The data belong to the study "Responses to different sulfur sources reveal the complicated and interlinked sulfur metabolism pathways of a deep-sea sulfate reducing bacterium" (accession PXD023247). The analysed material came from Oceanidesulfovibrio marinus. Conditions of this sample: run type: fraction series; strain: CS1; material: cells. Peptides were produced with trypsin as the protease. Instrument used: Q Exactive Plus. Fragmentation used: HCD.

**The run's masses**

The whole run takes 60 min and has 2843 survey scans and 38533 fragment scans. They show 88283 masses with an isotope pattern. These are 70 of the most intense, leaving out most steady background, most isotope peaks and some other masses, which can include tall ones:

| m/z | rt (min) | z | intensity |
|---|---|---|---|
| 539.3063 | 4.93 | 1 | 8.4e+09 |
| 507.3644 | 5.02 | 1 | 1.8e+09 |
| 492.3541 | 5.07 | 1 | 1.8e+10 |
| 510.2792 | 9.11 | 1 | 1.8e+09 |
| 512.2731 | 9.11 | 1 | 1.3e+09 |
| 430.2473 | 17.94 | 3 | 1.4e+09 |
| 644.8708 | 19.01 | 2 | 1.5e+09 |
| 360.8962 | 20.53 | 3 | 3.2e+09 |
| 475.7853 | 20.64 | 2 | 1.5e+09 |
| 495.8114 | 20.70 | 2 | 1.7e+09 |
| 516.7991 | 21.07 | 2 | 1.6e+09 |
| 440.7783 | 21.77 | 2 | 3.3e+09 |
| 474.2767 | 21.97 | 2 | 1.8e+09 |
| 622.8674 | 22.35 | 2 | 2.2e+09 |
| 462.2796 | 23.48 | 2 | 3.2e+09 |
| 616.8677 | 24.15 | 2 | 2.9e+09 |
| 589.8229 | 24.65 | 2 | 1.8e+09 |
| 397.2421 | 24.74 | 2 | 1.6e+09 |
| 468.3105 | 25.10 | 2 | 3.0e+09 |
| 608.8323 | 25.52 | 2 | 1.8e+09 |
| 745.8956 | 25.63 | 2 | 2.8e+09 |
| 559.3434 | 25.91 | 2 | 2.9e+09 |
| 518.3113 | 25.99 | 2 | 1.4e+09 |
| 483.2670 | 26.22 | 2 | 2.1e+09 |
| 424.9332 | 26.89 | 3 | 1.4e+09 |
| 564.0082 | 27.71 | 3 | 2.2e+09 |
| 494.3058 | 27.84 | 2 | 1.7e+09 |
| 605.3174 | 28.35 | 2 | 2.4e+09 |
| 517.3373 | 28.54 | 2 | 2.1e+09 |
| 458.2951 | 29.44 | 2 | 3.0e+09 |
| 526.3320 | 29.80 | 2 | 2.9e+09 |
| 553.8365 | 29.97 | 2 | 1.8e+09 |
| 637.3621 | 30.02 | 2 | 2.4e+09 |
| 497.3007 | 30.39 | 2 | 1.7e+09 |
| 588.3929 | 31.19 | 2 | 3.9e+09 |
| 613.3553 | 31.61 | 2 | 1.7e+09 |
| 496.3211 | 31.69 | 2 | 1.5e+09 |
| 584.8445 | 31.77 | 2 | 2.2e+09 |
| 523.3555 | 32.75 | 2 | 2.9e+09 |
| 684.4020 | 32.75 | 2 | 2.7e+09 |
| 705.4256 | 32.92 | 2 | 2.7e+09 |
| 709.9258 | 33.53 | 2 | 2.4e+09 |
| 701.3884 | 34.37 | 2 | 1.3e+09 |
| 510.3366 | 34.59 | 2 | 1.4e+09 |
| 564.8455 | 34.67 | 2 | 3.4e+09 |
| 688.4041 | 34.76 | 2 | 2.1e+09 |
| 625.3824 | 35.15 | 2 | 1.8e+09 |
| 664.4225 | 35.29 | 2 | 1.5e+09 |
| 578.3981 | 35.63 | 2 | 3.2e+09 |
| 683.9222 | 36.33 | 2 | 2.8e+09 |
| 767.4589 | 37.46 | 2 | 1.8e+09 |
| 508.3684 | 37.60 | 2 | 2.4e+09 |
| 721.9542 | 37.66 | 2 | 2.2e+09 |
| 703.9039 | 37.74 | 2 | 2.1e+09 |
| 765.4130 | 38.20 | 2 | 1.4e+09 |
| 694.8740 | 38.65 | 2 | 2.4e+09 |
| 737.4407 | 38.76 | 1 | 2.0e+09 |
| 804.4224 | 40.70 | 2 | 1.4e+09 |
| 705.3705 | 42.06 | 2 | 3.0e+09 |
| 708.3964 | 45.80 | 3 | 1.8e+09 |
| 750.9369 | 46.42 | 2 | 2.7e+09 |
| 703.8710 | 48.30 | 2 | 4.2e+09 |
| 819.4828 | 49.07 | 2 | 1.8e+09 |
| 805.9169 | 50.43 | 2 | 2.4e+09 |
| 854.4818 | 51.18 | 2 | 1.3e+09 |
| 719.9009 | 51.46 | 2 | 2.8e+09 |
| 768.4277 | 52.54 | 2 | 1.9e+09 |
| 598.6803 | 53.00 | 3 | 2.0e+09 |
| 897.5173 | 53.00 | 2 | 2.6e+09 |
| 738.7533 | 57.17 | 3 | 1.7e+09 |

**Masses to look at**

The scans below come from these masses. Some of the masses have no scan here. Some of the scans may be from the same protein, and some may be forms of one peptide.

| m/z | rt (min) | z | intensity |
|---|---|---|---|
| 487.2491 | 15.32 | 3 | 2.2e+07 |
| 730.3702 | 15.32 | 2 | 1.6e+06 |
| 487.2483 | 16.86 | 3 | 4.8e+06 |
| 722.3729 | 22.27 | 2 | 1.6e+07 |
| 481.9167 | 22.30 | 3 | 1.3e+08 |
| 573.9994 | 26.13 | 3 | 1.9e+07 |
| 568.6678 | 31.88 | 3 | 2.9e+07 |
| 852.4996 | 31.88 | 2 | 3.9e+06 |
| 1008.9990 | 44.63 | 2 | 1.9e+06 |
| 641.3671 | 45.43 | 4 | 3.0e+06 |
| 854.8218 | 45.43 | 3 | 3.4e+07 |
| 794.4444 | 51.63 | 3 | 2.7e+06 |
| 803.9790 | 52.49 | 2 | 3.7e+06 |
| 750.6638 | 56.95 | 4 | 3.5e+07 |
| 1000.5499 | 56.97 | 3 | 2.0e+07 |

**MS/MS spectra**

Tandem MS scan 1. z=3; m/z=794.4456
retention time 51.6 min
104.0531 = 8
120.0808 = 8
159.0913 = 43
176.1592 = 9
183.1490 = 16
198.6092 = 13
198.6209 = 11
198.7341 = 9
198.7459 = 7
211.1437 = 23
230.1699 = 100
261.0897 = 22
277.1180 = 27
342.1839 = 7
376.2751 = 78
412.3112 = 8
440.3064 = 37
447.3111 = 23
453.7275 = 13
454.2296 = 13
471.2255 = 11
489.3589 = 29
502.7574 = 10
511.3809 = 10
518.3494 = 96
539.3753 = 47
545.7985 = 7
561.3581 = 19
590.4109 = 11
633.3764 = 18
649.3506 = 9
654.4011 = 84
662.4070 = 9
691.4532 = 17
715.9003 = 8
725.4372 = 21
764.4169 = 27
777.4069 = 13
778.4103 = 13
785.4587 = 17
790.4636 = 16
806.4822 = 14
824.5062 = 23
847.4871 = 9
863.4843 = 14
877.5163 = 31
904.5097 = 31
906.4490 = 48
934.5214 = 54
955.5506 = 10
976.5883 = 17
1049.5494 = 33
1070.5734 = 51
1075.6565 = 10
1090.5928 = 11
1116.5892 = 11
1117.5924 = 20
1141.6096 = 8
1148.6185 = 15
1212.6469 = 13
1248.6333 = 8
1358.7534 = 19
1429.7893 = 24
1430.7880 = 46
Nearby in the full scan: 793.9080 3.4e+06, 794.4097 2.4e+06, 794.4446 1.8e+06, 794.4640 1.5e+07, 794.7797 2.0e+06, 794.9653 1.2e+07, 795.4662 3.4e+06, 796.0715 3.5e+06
Assignment: (+229.16)-FAITQGGWN(+0.98)TVVADTTLK(+229.16), 60% / (+229.16)-FAITQGGWNTVVADTTLK(+229.16) via the M+1 peak, 30%
The 1 Da shift has two readings: isotope or deamidation.
Source protein: DUF1214 domain-containing protein (E8L03_07225, A0ABX6NKZ0)
Ions assigned for the first candidate: F immonium = 120.08, W immonium = 159.09, cleaved tag = 230.17, y1 = 376.28, y2 = 489.36, b3 = 561.36, y3 = 590.41, b4 = 662.41, y4 = 691.45, b5 = 790.46, y5 = 806.48, b6 = 847.49, y6 = 877.52, b7 = 904.51, y7 = 976.59, y8 = 1075.66, b8 = 1090.59

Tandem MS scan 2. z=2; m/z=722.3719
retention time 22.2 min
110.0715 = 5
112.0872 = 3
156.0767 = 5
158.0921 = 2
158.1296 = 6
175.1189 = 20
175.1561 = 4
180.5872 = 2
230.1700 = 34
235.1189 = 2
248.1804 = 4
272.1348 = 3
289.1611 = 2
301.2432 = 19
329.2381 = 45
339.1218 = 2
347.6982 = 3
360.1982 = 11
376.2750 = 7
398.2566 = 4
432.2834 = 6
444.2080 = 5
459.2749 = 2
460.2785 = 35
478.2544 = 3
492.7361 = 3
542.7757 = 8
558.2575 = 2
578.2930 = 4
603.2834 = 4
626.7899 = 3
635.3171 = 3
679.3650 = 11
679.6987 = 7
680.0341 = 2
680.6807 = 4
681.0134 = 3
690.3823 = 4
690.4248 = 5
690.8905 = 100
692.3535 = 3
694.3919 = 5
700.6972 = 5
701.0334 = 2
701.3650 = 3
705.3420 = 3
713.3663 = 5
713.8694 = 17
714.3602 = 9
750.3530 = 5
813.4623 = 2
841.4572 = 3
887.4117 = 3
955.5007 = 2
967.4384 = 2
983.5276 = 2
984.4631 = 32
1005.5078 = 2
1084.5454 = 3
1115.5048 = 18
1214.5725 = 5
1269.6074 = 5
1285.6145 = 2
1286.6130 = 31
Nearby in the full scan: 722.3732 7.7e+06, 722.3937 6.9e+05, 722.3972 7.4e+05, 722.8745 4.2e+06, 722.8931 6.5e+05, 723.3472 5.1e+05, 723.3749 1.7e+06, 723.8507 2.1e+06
Assignment: (+229.16)-VMPHFNEANR, 99%
Source protein: DUF1214 domain-containing protein (E8L03_07225, A0ABX6NKZ0)
Ions assigned: H immonium = 110.07, R-NH3 immonium = 112.09, y1-NH3 = 158.09, y1 = 175.12, cleaved tag = 230.17, internal PH = 235.12, y2-NH3 = 272.13, y2 = 289.16, a1 = 301.24, b1 = 329.24, y3 = 360.20, a2 = 432.28, y7++ = 444.21, b2 = 460.28, b6++ = 478.25, y8++ = 492.74, b7++ = 542.78, y9++ = 558.26, b8++ = 578.29, y5 = 603.28, b9++ = 635.32, b4 = 694.39, precursor-H2O++ = 713.37, y6 = 750.35, a5 = 813.46, b5 = 841.46, y7 = 887.41, b6 = 955.50, y8-NH3 = 967.44, y8 = 984.46, b7 = 1084.55, y9 = 1115.50

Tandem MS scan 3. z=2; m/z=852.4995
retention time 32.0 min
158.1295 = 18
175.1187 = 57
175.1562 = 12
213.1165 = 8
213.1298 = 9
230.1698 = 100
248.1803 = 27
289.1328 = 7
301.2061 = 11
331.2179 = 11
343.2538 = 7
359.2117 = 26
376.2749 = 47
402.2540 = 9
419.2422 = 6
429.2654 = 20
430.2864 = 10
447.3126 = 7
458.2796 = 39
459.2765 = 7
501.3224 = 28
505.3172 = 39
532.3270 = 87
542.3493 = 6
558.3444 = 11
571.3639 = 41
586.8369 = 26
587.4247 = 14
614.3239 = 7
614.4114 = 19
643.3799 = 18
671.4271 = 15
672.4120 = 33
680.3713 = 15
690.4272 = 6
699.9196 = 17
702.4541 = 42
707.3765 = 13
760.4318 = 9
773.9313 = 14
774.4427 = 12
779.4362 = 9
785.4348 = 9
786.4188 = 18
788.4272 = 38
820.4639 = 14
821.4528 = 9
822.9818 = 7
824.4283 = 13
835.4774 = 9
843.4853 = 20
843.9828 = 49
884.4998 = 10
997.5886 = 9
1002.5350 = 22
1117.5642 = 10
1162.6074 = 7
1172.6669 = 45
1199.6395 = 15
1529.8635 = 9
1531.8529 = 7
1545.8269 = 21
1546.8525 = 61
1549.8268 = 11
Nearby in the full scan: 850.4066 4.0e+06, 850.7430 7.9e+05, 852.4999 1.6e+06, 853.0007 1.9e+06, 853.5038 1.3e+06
Assignment: (+229.16)-K(+229.16)DQNLDIIMR, 99%
Source protein: DUF1214 domain-containing protein (E8L03_07225, A0ABX6NKZ0)
Ions assigned: y1 = 175.12, cleaved tag = 230.17, y2-NH3 = 289.13, y3 = 419.24, y4 = 532.33, b6++ = 586.84, b1 = 587.42, b7++ = 643.38, b8++ = 699.92, b2 = 702.45, y6 = 760.43, precursor-H2O++ = 843.49, precursor-NH3++ = 843.98, y8 = 1002.54, y9 = 1117.56, b6 = 1172.67, b9 = 1529.86

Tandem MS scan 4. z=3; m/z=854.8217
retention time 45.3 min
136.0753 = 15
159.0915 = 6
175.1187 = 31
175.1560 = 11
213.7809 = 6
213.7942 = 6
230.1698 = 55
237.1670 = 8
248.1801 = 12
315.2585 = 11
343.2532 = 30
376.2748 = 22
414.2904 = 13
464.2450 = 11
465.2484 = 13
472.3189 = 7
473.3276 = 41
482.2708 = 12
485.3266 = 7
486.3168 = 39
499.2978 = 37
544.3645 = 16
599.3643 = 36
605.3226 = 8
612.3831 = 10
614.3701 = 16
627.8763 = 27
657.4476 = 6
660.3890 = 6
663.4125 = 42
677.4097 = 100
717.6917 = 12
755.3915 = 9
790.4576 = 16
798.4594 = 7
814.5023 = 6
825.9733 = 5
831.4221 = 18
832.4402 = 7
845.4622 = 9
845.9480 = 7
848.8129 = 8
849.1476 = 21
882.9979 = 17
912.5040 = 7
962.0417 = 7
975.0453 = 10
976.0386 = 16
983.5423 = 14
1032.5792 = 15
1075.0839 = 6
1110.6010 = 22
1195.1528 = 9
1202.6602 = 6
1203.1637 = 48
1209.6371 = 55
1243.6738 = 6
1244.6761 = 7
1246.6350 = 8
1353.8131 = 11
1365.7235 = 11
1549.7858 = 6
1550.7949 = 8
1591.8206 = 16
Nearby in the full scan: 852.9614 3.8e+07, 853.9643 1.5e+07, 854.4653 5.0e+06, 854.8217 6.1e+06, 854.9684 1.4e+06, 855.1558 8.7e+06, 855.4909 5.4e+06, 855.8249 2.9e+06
Assignment: (+229.16)-IAAEK(+229.16)PEGVPEANWLPINR, 99%
Source protein: DUF1214 domain-containing protein (E8L03_07225, A0ABX6NKZ0)
Ions assigned: W immonium = 159.09, y1 = 175.12, cleaved tag = 230.17, a1 = 315.26, b1 = 343.25, b2 = 414.29, y4-NH3 = 482.27, b3 = 485.33, b5++ = 486.32, y4 = 499.30, b7++ = 599.36, y10++ = 605.32, y5 = 612.38, b4 = 614.37, b8++ = 627.88, b9++ = 677.41, b11++ = 790.46, y6 = 798.46, b12++ = 825.97, precursor-H2O+++ = 848.81, precursor-NH3+++ = 849.15, b13++ = 883.00, y7 = 912.50, y15++ = 975.05, b14++ = 976.04, y8 = 983.54, b15++ = 1032.58, y17++ = 1075.08, y18++ = 1110.60, y10 = 1209.64, b9 = 1353.81, y12 = 1365.72, y14 = 1591.82

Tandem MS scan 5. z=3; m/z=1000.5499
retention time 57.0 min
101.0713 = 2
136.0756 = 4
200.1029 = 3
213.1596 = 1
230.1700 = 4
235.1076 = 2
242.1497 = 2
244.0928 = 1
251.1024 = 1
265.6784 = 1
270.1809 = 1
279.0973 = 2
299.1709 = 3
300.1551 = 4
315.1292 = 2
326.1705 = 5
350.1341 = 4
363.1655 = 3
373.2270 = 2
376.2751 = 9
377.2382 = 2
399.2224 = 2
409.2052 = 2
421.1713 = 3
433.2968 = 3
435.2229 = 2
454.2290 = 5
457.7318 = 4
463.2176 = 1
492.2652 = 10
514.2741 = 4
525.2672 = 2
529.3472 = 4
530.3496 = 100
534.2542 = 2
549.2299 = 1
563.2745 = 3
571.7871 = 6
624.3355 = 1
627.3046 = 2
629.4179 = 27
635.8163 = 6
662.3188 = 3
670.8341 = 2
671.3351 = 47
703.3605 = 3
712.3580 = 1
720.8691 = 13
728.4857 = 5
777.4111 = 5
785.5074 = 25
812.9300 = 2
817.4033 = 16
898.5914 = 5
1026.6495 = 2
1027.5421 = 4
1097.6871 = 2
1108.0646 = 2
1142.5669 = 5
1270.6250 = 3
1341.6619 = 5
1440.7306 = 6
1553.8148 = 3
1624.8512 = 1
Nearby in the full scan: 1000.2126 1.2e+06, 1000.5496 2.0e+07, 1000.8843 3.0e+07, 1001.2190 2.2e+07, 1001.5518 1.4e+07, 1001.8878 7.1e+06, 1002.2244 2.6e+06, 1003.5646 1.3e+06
Assignment: (+229.16)-FDPNNPLDQAVLADYAQLGVVPGK(+229.16), 99%
Source protein: DUF1214 domain-containing protein (E8L03_07225, A0ABX6NKZ0)
Ions assigned: Q immonium = 101.07, Y immonium = 136.08, internal QA = 200.10, internal VL = 213.16, cleaved tag = 230.17, internal YA = 235.11, internal QL = 242.15, internal DQ = 244.09, internal DY-CO = 251.10, y3++ = 265.68, internal LGV = 270.18, internal DY = 279.10, internal QAV = 299.17, internal LAD = 300.16, internal DQA = 315.13, internal PLD = 326.17, internal ADY = 350.13, internal YAQ = 363.17, y1 = 376.28, b1 = 377.24, internal VLAD = 399.22, internal ADYA = 421.17, y2 = 433.30, internal PLDQ = 454.23, internal LADY = 463.22, b2 = 492.27, internal PLDQA = 525.27, y3 = 530.35, internal PLDQAV = 624.34, y4 = 629.42, b4 = 703.36, y5 = 728.49, y6 = 785.51, b5 = 817.40, y7 = 898.59, y8 = 1026.65, b7 = 1027.54, y9 = 1097.69, b8 = 1142.57, b9 = 1270.63, b10 = 1341.66, b11 = 1440.73, b12 = 1553.81, b13 = 1624.85

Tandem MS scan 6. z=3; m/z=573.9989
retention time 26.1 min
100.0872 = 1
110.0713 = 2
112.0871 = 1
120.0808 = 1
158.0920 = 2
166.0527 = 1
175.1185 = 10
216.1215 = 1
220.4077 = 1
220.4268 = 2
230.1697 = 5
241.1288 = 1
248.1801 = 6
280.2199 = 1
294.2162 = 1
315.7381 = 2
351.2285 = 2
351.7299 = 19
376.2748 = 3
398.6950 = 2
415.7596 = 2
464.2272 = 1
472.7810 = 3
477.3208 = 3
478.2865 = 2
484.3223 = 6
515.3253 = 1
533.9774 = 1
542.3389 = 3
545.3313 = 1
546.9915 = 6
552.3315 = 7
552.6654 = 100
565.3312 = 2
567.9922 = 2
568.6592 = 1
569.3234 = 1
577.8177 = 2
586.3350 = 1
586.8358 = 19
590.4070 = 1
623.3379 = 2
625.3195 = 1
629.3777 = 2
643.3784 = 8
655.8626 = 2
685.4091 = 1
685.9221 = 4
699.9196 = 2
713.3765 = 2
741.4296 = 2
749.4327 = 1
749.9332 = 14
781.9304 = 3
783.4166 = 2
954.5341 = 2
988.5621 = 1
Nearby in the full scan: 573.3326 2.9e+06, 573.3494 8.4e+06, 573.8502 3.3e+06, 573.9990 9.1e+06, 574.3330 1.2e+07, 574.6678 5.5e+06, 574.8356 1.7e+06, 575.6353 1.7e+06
Compared with scan 3, this peptide measures about 15.99 Da heavier. Shared peaks include scan 3's b6++, b7++, b8++ and y1.
Assignment: (+229.16)-K(+229.16)DQNLDIIM(+15.99)R, 99%
Source protein: DUF1214 domain-containing protein (E8L03_07225, A0ABX6NKZ0)
Ions assigned: R-NH3 immonium = 112.09, y1-NH3 = 158.09, y1 = 175.12, cleaved tag = 230.17, b1++ = 294.22, b2++ = 351.73, b3++ = 415.76, b4++ = 472.78, y4-CH4SO = 484.32, precursor-CH4SO+++ = 552.67, precursor-H2O+++ = 567.99, b6++ = 586.84, b7++ = 643.38, b8++ = 699.92, y8-CH4SO = 954.53

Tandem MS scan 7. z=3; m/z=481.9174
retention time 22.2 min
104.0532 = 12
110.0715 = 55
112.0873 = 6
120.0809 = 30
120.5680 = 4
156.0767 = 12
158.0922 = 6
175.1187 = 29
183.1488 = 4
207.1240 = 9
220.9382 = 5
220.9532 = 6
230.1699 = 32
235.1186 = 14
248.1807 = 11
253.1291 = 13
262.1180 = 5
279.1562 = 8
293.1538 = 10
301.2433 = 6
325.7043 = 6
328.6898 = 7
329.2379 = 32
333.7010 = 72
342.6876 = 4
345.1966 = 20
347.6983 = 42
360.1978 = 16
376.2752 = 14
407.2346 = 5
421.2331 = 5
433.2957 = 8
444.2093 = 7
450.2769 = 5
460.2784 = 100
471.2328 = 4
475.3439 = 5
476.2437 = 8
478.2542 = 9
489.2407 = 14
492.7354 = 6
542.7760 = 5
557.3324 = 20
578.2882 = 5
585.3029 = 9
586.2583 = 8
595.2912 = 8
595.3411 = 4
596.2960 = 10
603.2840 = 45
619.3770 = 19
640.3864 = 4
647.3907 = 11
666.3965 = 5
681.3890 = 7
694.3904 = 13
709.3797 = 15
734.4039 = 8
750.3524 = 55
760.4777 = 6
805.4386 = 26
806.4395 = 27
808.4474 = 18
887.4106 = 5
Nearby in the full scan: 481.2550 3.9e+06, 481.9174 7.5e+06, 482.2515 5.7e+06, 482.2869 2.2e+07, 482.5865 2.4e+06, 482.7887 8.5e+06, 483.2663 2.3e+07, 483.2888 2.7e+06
Same neutral mass as scan 2, in a different charge state and at about the same time. The peaks in common include scan 2's b8++, y1, y3, y5, y6, y7, y7++ and y8++.
Assignment: (+229.16)-VMPHFNEANR, 99%
Source protein: DUF1214 domain-containing protein (E8L03_07225, A0ABX6NKZ0)
Ions assigned: M immonium = 104.05, H immonium = 110.07, R-NH3 immonium = 112.09, F immonium = 120.08, y1-NH3 = 158.09, y1 = 175.12, internal PH-CO = 207.12, cleaved tag = 230.17, internal PH = 235.12, internal FN = 262.12, a1 = 301.24, b1 = 329.24, b4++ = 347.70, y3 = 360.20, b5++ = 421.23, y7++ = 444.21, b2 = 460.28, y4-H2O = 471.23, precursor-NH3+++ = 476.24, b6++ = 478.25, y4 = 489.24, y8++ = 492.74, b7++ = 542.78, b3 = 557.33, b8++ = 578.29, y5-NH3 = 586.26, y5 = 603.28, a4 = 666.40, b4 = 694.39, y6 = 750.35, y7 = 887.41

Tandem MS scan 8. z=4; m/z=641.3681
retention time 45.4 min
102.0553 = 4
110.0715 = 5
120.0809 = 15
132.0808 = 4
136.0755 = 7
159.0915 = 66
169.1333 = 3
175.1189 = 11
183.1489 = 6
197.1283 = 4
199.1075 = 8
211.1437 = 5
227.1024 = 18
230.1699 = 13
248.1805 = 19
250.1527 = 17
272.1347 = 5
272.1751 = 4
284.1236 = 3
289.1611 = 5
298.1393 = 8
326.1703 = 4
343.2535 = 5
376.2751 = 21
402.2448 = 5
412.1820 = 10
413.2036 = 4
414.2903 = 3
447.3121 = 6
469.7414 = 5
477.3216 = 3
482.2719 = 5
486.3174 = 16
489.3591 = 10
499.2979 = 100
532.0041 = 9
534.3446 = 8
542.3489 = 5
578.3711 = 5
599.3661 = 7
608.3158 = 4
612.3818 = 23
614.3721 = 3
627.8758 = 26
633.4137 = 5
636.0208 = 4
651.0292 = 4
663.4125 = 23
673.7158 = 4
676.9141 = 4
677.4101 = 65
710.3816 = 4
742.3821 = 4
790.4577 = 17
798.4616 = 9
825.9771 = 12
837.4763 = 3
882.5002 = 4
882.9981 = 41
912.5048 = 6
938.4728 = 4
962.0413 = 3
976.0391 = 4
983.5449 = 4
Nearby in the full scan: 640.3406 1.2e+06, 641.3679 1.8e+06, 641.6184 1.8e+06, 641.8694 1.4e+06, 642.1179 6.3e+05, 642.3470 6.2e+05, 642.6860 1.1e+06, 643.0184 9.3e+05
The same neutral mass as scan 4, in a different charge state and at about the same time. Recurring here: that scan's b13++, b14++, y1, y4, y5, y6, y7 and y8.
Assignment: (+229.16)-IAAEK(+229.16)PEGVPEANWLPINR, 99%
Source protein: DUF1214 domain-containing protein (E8L03_07225, A0ABX6NKZ0)
Ions assigned: E immonium = 102.06, W immonium = 159.09, internal VP-CO = 169.13, y1 = 175.12, internal LP-CO = 183.15, internal VP = 197.13, internal PE-CO = 199.11, internal LP = 211.14, internal PE = 227.10, cleaved tag = 230.17, y4++ = 250.15, y2-NH3 = 272.13, internal PEG = 284.12, y2 = 289.16, internal PEA = 298.14, internal VPE = 326.17, b1 = 343.25, y3 = 402.24, internal PEAN = 412.18, b2 = 414.29, y4-NH3 = 482.27, b5++ = 486.32, y4 = 499.30, b7++ = 599.37, y5 = 612.38, b4 = 614.37, b8++ = 627.88, b9++ = 677.41, b11++ = 790.46, y6 = 798.46, b12++ = 825.98, b13++ = 883.00, y7 = 912.50, b14++ = 976.04, y8 = 983.54

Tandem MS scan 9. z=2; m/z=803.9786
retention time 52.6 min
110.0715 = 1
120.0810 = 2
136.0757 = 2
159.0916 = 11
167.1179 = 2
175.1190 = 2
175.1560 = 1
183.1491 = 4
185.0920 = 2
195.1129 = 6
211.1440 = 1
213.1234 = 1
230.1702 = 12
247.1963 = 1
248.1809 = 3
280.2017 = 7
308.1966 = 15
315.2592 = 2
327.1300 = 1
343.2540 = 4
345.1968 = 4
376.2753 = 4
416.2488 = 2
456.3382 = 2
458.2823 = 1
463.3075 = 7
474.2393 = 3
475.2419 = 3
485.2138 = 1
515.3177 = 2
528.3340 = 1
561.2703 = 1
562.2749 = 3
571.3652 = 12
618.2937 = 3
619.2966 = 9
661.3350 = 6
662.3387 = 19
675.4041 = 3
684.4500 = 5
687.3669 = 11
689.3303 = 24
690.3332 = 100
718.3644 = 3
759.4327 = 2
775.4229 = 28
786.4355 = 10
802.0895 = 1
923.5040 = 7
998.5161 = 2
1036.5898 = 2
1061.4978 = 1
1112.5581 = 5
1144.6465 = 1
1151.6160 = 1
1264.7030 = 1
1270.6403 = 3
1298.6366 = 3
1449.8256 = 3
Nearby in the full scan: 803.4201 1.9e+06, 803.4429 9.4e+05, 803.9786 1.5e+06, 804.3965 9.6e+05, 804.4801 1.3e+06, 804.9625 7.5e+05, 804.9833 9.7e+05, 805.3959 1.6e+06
Assignment: (+229.16)-ILDIPTFDSK(+229.16), 85%
Source protein: DUF1214 domain-containing protein (E8L03_07225, A0ABX6NKZ0)
Ions assigned: F immonium = 120.08, cleaved tag = 230.17, a1 = 315.26, b1 = 343.25, y1 = 376.28, b2 = 456.34, y2 = 463.31, b3 = 571.37, b4 = 684.45, y6 = 923.50, y7 = 1036.59, b8 = 1144.65, y8 = 1151.62, y9 = 1264.70

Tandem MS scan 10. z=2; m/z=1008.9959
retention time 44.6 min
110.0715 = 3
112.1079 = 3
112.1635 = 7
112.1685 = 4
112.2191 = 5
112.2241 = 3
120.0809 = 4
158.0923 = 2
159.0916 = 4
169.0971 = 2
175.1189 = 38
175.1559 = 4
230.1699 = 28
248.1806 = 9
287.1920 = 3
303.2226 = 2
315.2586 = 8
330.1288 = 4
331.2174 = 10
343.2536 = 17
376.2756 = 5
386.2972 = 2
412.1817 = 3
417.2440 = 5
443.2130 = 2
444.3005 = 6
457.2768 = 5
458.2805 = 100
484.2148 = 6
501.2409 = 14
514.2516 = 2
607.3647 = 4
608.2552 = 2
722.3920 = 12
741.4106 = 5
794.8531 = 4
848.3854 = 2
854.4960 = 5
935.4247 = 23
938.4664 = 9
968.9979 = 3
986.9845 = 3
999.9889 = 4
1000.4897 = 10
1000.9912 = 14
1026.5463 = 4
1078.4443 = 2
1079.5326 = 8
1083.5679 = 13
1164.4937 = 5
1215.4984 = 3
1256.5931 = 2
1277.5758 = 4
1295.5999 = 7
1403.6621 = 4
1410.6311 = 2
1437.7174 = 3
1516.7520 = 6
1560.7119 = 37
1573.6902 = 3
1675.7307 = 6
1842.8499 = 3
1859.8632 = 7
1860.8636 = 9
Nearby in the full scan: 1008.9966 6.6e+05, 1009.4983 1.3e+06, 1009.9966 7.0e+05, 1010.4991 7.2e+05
Assignment: (+229.16)-TLYDTDNGFFIPNDR, 99%
Source protein: DUF1214 domain-containing protein (E8L03_07225, A0ABX6NKZ0)
Ions assigned: F immonium = 120.08, y1-NH3 = 158.09, y1 = 175.12, cleaved tag = 230.17, a1 = 303.22, b1 = 331.22, b2 = 444.30, y4-NH3 = 484.21, y4 = 501.24, b3 = 607.36, b4 = 722.39, b6 = 938.47, precursor-H2O++ = 999.99, precursor-NH3++ = 1000.49, precursor-NH3++ isotope = 1000.99, y9 = 1079.53, b9 = 1256.59, y11 = 1295.60, b10 = 1403.66, y12 = 1410.63, b11 = 1516.75, y13 = 1573.69

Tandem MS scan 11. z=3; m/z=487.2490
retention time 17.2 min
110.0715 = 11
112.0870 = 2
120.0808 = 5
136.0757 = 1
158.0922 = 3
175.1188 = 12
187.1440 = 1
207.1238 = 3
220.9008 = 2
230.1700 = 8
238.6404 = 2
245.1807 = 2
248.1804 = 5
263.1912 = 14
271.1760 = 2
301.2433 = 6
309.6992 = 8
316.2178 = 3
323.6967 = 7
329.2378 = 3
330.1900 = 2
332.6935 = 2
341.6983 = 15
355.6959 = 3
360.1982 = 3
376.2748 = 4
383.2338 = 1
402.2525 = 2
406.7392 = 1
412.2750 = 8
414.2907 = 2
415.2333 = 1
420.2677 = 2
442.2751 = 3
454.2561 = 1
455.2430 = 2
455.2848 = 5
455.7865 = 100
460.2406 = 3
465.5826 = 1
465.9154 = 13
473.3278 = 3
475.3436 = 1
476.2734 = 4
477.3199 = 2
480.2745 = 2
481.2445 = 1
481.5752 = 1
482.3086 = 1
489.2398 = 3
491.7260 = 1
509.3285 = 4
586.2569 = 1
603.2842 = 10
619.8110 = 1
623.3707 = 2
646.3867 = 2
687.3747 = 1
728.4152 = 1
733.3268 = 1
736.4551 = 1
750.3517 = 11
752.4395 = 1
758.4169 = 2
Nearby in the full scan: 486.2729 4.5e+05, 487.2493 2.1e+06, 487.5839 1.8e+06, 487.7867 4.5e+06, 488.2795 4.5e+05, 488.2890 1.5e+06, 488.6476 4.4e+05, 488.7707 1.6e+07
Against scan 7, this peptide measures about 15.99 Da heavier. Recurring here: scan 7's b1, y1, y3, y4, y5 and y6. Moved by the same mass, divided by the ion's charge: that scan's b2 to 476.27, b4++ to 355.70.
Assignment: (+229.16)-VM(+15.99)PHFNEANR, 99%
Source protein: DUF1214 domain-containing protein (E8L03_07225, A0ABX6NKZ0)
Ions assigned: H immonium = 110.07, R-NH3 immonium = 112.09, F immonium = 120.08, y1-NH3 = 158.09, y1 = 175.12, cleaved tag = 230.17, a1 = 301.24, b1 = 329.24, b4++ = 355.70, y3 = 360.20, b2-CH4SO = 412.28, precursor-CH4SO+++ = 465.92, b2 = 476.27, precursor-H2O+++ = 481.24, precursor-NH3+++ = 481.58, y4 = 489.24, b3-CH4SO = 509.33, y5-NH3 = 586.26, y5 = 603.28, b4-CH4SO = 646.39, y6-NH3 = 733.33, y6 = 750.35

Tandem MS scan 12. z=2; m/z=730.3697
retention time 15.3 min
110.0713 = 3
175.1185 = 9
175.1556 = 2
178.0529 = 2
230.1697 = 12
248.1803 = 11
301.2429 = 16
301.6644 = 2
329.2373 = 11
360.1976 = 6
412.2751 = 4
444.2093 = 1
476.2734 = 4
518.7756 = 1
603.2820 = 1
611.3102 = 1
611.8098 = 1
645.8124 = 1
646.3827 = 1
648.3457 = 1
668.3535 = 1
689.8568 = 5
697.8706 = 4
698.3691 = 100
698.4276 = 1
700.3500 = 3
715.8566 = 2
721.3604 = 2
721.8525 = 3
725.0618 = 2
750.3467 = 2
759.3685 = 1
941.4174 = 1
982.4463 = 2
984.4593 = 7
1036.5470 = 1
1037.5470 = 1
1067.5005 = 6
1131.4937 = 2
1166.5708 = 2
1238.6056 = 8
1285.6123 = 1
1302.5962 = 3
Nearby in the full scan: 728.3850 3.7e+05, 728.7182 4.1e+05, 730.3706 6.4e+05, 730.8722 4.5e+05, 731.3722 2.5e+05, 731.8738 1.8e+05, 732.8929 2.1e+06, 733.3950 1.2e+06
The same neutral mass as scan 11, in a different charge state, but 2 min earlier. The peaks in common include scan 11's b1, b2, y1, y3, y5 and y6.
Assignment: (+229.16)-VM(+15.99)PHFNEANR, 99%
Source protein: DUF1214 domain-containing protein (E8L03_07225, A0ABX6NKZ0)
Ions assigned: H immonium = 110.07, y1 = 175.12, cleaved tag = 230.17, a1 = 301.24, b1 = 329.24, y3 = 360.20, b2-CH4SO = 412.28, y7++ = 444.21, b2 = 476.27, y5 = 603.28, b4-CH4SO = 646.38, precursor-CH4SO++ = 698.37, precursor-H2O++ = 721.36, precursor-NH3++ = 721.85, y6 = 750.35, y8 = 984.46, y9-CH4SO = 1067.50, y9 = 1131.49, b9 = 1285.61

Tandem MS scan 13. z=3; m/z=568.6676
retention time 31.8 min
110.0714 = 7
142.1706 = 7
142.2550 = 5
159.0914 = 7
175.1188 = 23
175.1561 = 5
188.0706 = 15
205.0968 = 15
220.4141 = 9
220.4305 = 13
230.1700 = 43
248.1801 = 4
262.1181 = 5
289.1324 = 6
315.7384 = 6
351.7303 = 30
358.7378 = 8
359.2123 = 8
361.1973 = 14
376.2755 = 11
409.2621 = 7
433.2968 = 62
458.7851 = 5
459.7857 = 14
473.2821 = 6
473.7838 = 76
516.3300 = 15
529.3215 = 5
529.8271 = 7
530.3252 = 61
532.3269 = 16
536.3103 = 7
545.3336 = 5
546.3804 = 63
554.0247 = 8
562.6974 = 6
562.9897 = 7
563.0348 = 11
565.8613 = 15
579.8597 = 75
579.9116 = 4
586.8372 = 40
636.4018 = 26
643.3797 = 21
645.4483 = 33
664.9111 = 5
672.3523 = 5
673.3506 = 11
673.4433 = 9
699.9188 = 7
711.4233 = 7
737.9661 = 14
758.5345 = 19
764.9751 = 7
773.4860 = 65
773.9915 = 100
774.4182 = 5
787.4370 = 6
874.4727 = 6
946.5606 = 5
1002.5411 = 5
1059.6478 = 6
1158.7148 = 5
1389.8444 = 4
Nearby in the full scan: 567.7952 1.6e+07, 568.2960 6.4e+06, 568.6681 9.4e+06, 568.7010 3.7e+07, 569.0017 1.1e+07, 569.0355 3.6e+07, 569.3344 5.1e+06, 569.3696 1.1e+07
Same neutral mass as scan 3, at another charge and at about the same time. Shared peaks include scan 3's b6++, b7++, b8++, y1, y4 and y8.
Assignment: (+229.16)-K(+229.16)DQNLDIIMR, 90%
Source protein: DUF1214 domain-containing protein (E8L03_07225, A0ABX6NKZ0)
Ions assigned: y1 = 175.12, cleaved tag = 230.17, y2-NH3 = 289.13, b2++ = 351.73, b5++ = 529.32, y4 = 532.33, precursor-NH3+++ = 562.99, b6++ = 586.84, b7++ = 643.38, b8++ = 699.92, y7 = 874.47, y8 = 1002.54
Probable second peptide in the scan: (+229.16)-EK(+229.16)TELVLGK(+229.16) (3+, m/z 568.70): y1 = 376.28, y2 = 433.30, y3 = 546.38, y4 = 645.45, y5 = 758.53, b4 = 946.56, b5 = 1059.65, b6 = 1158.71

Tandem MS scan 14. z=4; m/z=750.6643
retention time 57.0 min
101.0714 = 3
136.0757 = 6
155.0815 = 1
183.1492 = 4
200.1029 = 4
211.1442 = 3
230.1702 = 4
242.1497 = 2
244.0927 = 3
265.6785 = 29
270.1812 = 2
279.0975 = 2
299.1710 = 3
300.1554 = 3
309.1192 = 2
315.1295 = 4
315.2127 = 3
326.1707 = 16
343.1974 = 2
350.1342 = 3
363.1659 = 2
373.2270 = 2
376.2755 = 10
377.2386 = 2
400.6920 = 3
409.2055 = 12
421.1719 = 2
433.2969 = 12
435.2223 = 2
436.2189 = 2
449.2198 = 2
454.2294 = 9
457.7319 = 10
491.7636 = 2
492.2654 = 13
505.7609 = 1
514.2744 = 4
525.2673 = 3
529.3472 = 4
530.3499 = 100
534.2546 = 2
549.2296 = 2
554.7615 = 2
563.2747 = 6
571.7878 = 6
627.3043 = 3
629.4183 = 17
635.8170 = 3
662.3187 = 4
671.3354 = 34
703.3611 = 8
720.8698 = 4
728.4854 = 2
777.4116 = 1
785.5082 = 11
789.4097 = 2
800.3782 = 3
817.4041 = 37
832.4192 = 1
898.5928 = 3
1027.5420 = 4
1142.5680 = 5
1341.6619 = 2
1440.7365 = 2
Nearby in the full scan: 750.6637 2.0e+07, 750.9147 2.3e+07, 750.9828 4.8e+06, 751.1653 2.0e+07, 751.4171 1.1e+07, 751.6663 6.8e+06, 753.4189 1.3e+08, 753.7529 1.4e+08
Same neutral mass as scan 5, at another charge and at about the same time. The peaks in common include scan 5's y1, y2, y3, y3++, y4, y5, y6 and y7.
Assignment: (+229.16)-FDPNNPLDQAVLADYAQLGVVPGK(+229.16), 99%
Source protein: DUF1214 domain-containing protein (E8L03_07225, A0ABX6NKZ0)
Ions assigned: Q immonium = 101.07, Y immonium = 136.08, internal PG = 155.08, internal PL-CO = 183.15, internal QA = 200.10, internal PL = 211.14, cleaved tag = 230.17, internal QL = 242.15, internal DQ = 244.09, y3++ = 265.68, internal LGV = 270.18, internal DY = 279.10, internal QAV = 299.17, internal LAD = 300.16, internal DQA = 315.13, y4++ = 315.21, internal PLD = 326.17, internal ADY = 350.13, internal YAQ = 363.17, y1 = 376.28, b1 = 377.24, internal ADYA = 421.17, y2 = 433.30, internal PLDQ = 454.23, b2 = 492.27, internal PLDQA = 525.27, y3 = 530.35, y4 = 629.42, b4 = 703.36, y5 = 728.49, y6 = 785.51, a5 = 789.41, b5-NH3 = 800.38, b5 = 817.40, y7 = 898.59, b7 = 1027.54, b8 = 1142.57, b10 = 1341.66, b11 = 1440.74

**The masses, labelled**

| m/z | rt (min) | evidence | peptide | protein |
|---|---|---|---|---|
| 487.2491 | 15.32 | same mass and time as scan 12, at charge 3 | (+229.16)-VM(+15.99)PHFNEANR | DUF1214 domain-containing protein (A0ABX6NKZ0) |
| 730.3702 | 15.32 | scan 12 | (+229.16)-VM(+15.99)PHFNEANR | DUF1214 domain-containing protein (A0ABX6NKZ0) |
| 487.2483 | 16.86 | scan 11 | (+229.16)-VM(+15.99)PHFNEANR | DUF1214 domain-containing protein (A0ABX6NKZ0) |
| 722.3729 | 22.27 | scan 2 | (+229.16)-VMPHFNEANR | DUF1214 domain-containing protein (A0ABX6NKZ0) |
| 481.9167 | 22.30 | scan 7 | (+229.16)-VMPHFNEANR | DUF1214 domain-containing protein (A0ABX6NKZ0) |
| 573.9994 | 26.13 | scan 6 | (+229.16)-K(+229.16)DQNLDIIM(+15.99)R | DUF1214 domain-containing protein (A0ABX6NKZ0) |
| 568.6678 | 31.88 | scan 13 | (+229.16)-K(+229.16)DQNLDIIMR | DUF1214 domain-containing protein (A0ABX6NKZ0) |
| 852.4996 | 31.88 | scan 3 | (+229.16)-K(+229.16)DQNLDIIMR | DUF1214 domain-containing protein (A0ABX6NKZ0) |
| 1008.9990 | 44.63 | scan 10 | (+229.16)-TLYDTDNGFFIPNDR | DUF1214 domain-containing protein (A0ABX6NKZ0) |
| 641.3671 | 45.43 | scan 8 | (+229.16)-IAAEK(+229.16)PEGVPEANWLPINR | DUF1214 domain-containing protein (A0ABX6NKZ0) |
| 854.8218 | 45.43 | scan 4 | (+229.16)-IAAEK(+229.16)PEGVPEANWLPINR | DUF1214 domain-containing protein (A0ABX6NKZ0) |
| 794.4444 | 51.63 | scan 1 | (+229.16)-FAITQGGWN(+0.98)TVVADTTLK(+229.16) (uncertain) | DUF1214 domain-containing protein (A0ABX6NKZ0) |
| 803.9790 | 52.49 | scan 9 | (+229.16)-ILDIPTFDSK(+229.16) | DUF1214 domain-containing protein (A0ABX6NKZ0) |
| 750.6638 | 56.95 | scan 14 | (+229.16)-FDPNNPLDQAVLADYAQLGVVPGK(+229.16) | DUF1214 domain-containing protein (A0ABX6NKZ0) |
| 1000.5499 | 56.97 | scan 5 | (+229.16)-FDPNNPLDQAVLADYAQLGVVPGK(+229.16) | DUF1214 domain-containing protein (A0ABX6NKZ0) |

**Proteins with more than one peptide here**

- Scans 1, 2, 3, 4, 5, 6, 7, 8, 9, 10, 11, 12, 13 and 14: 7 peptides of DUF1214 domain-containing protein (E8L03_07225, A0ABX6NKZ0). These scans cover residues 8-25, 54-63, 128-137, 197-220, 329-343 and 366-394 of its 415 residues.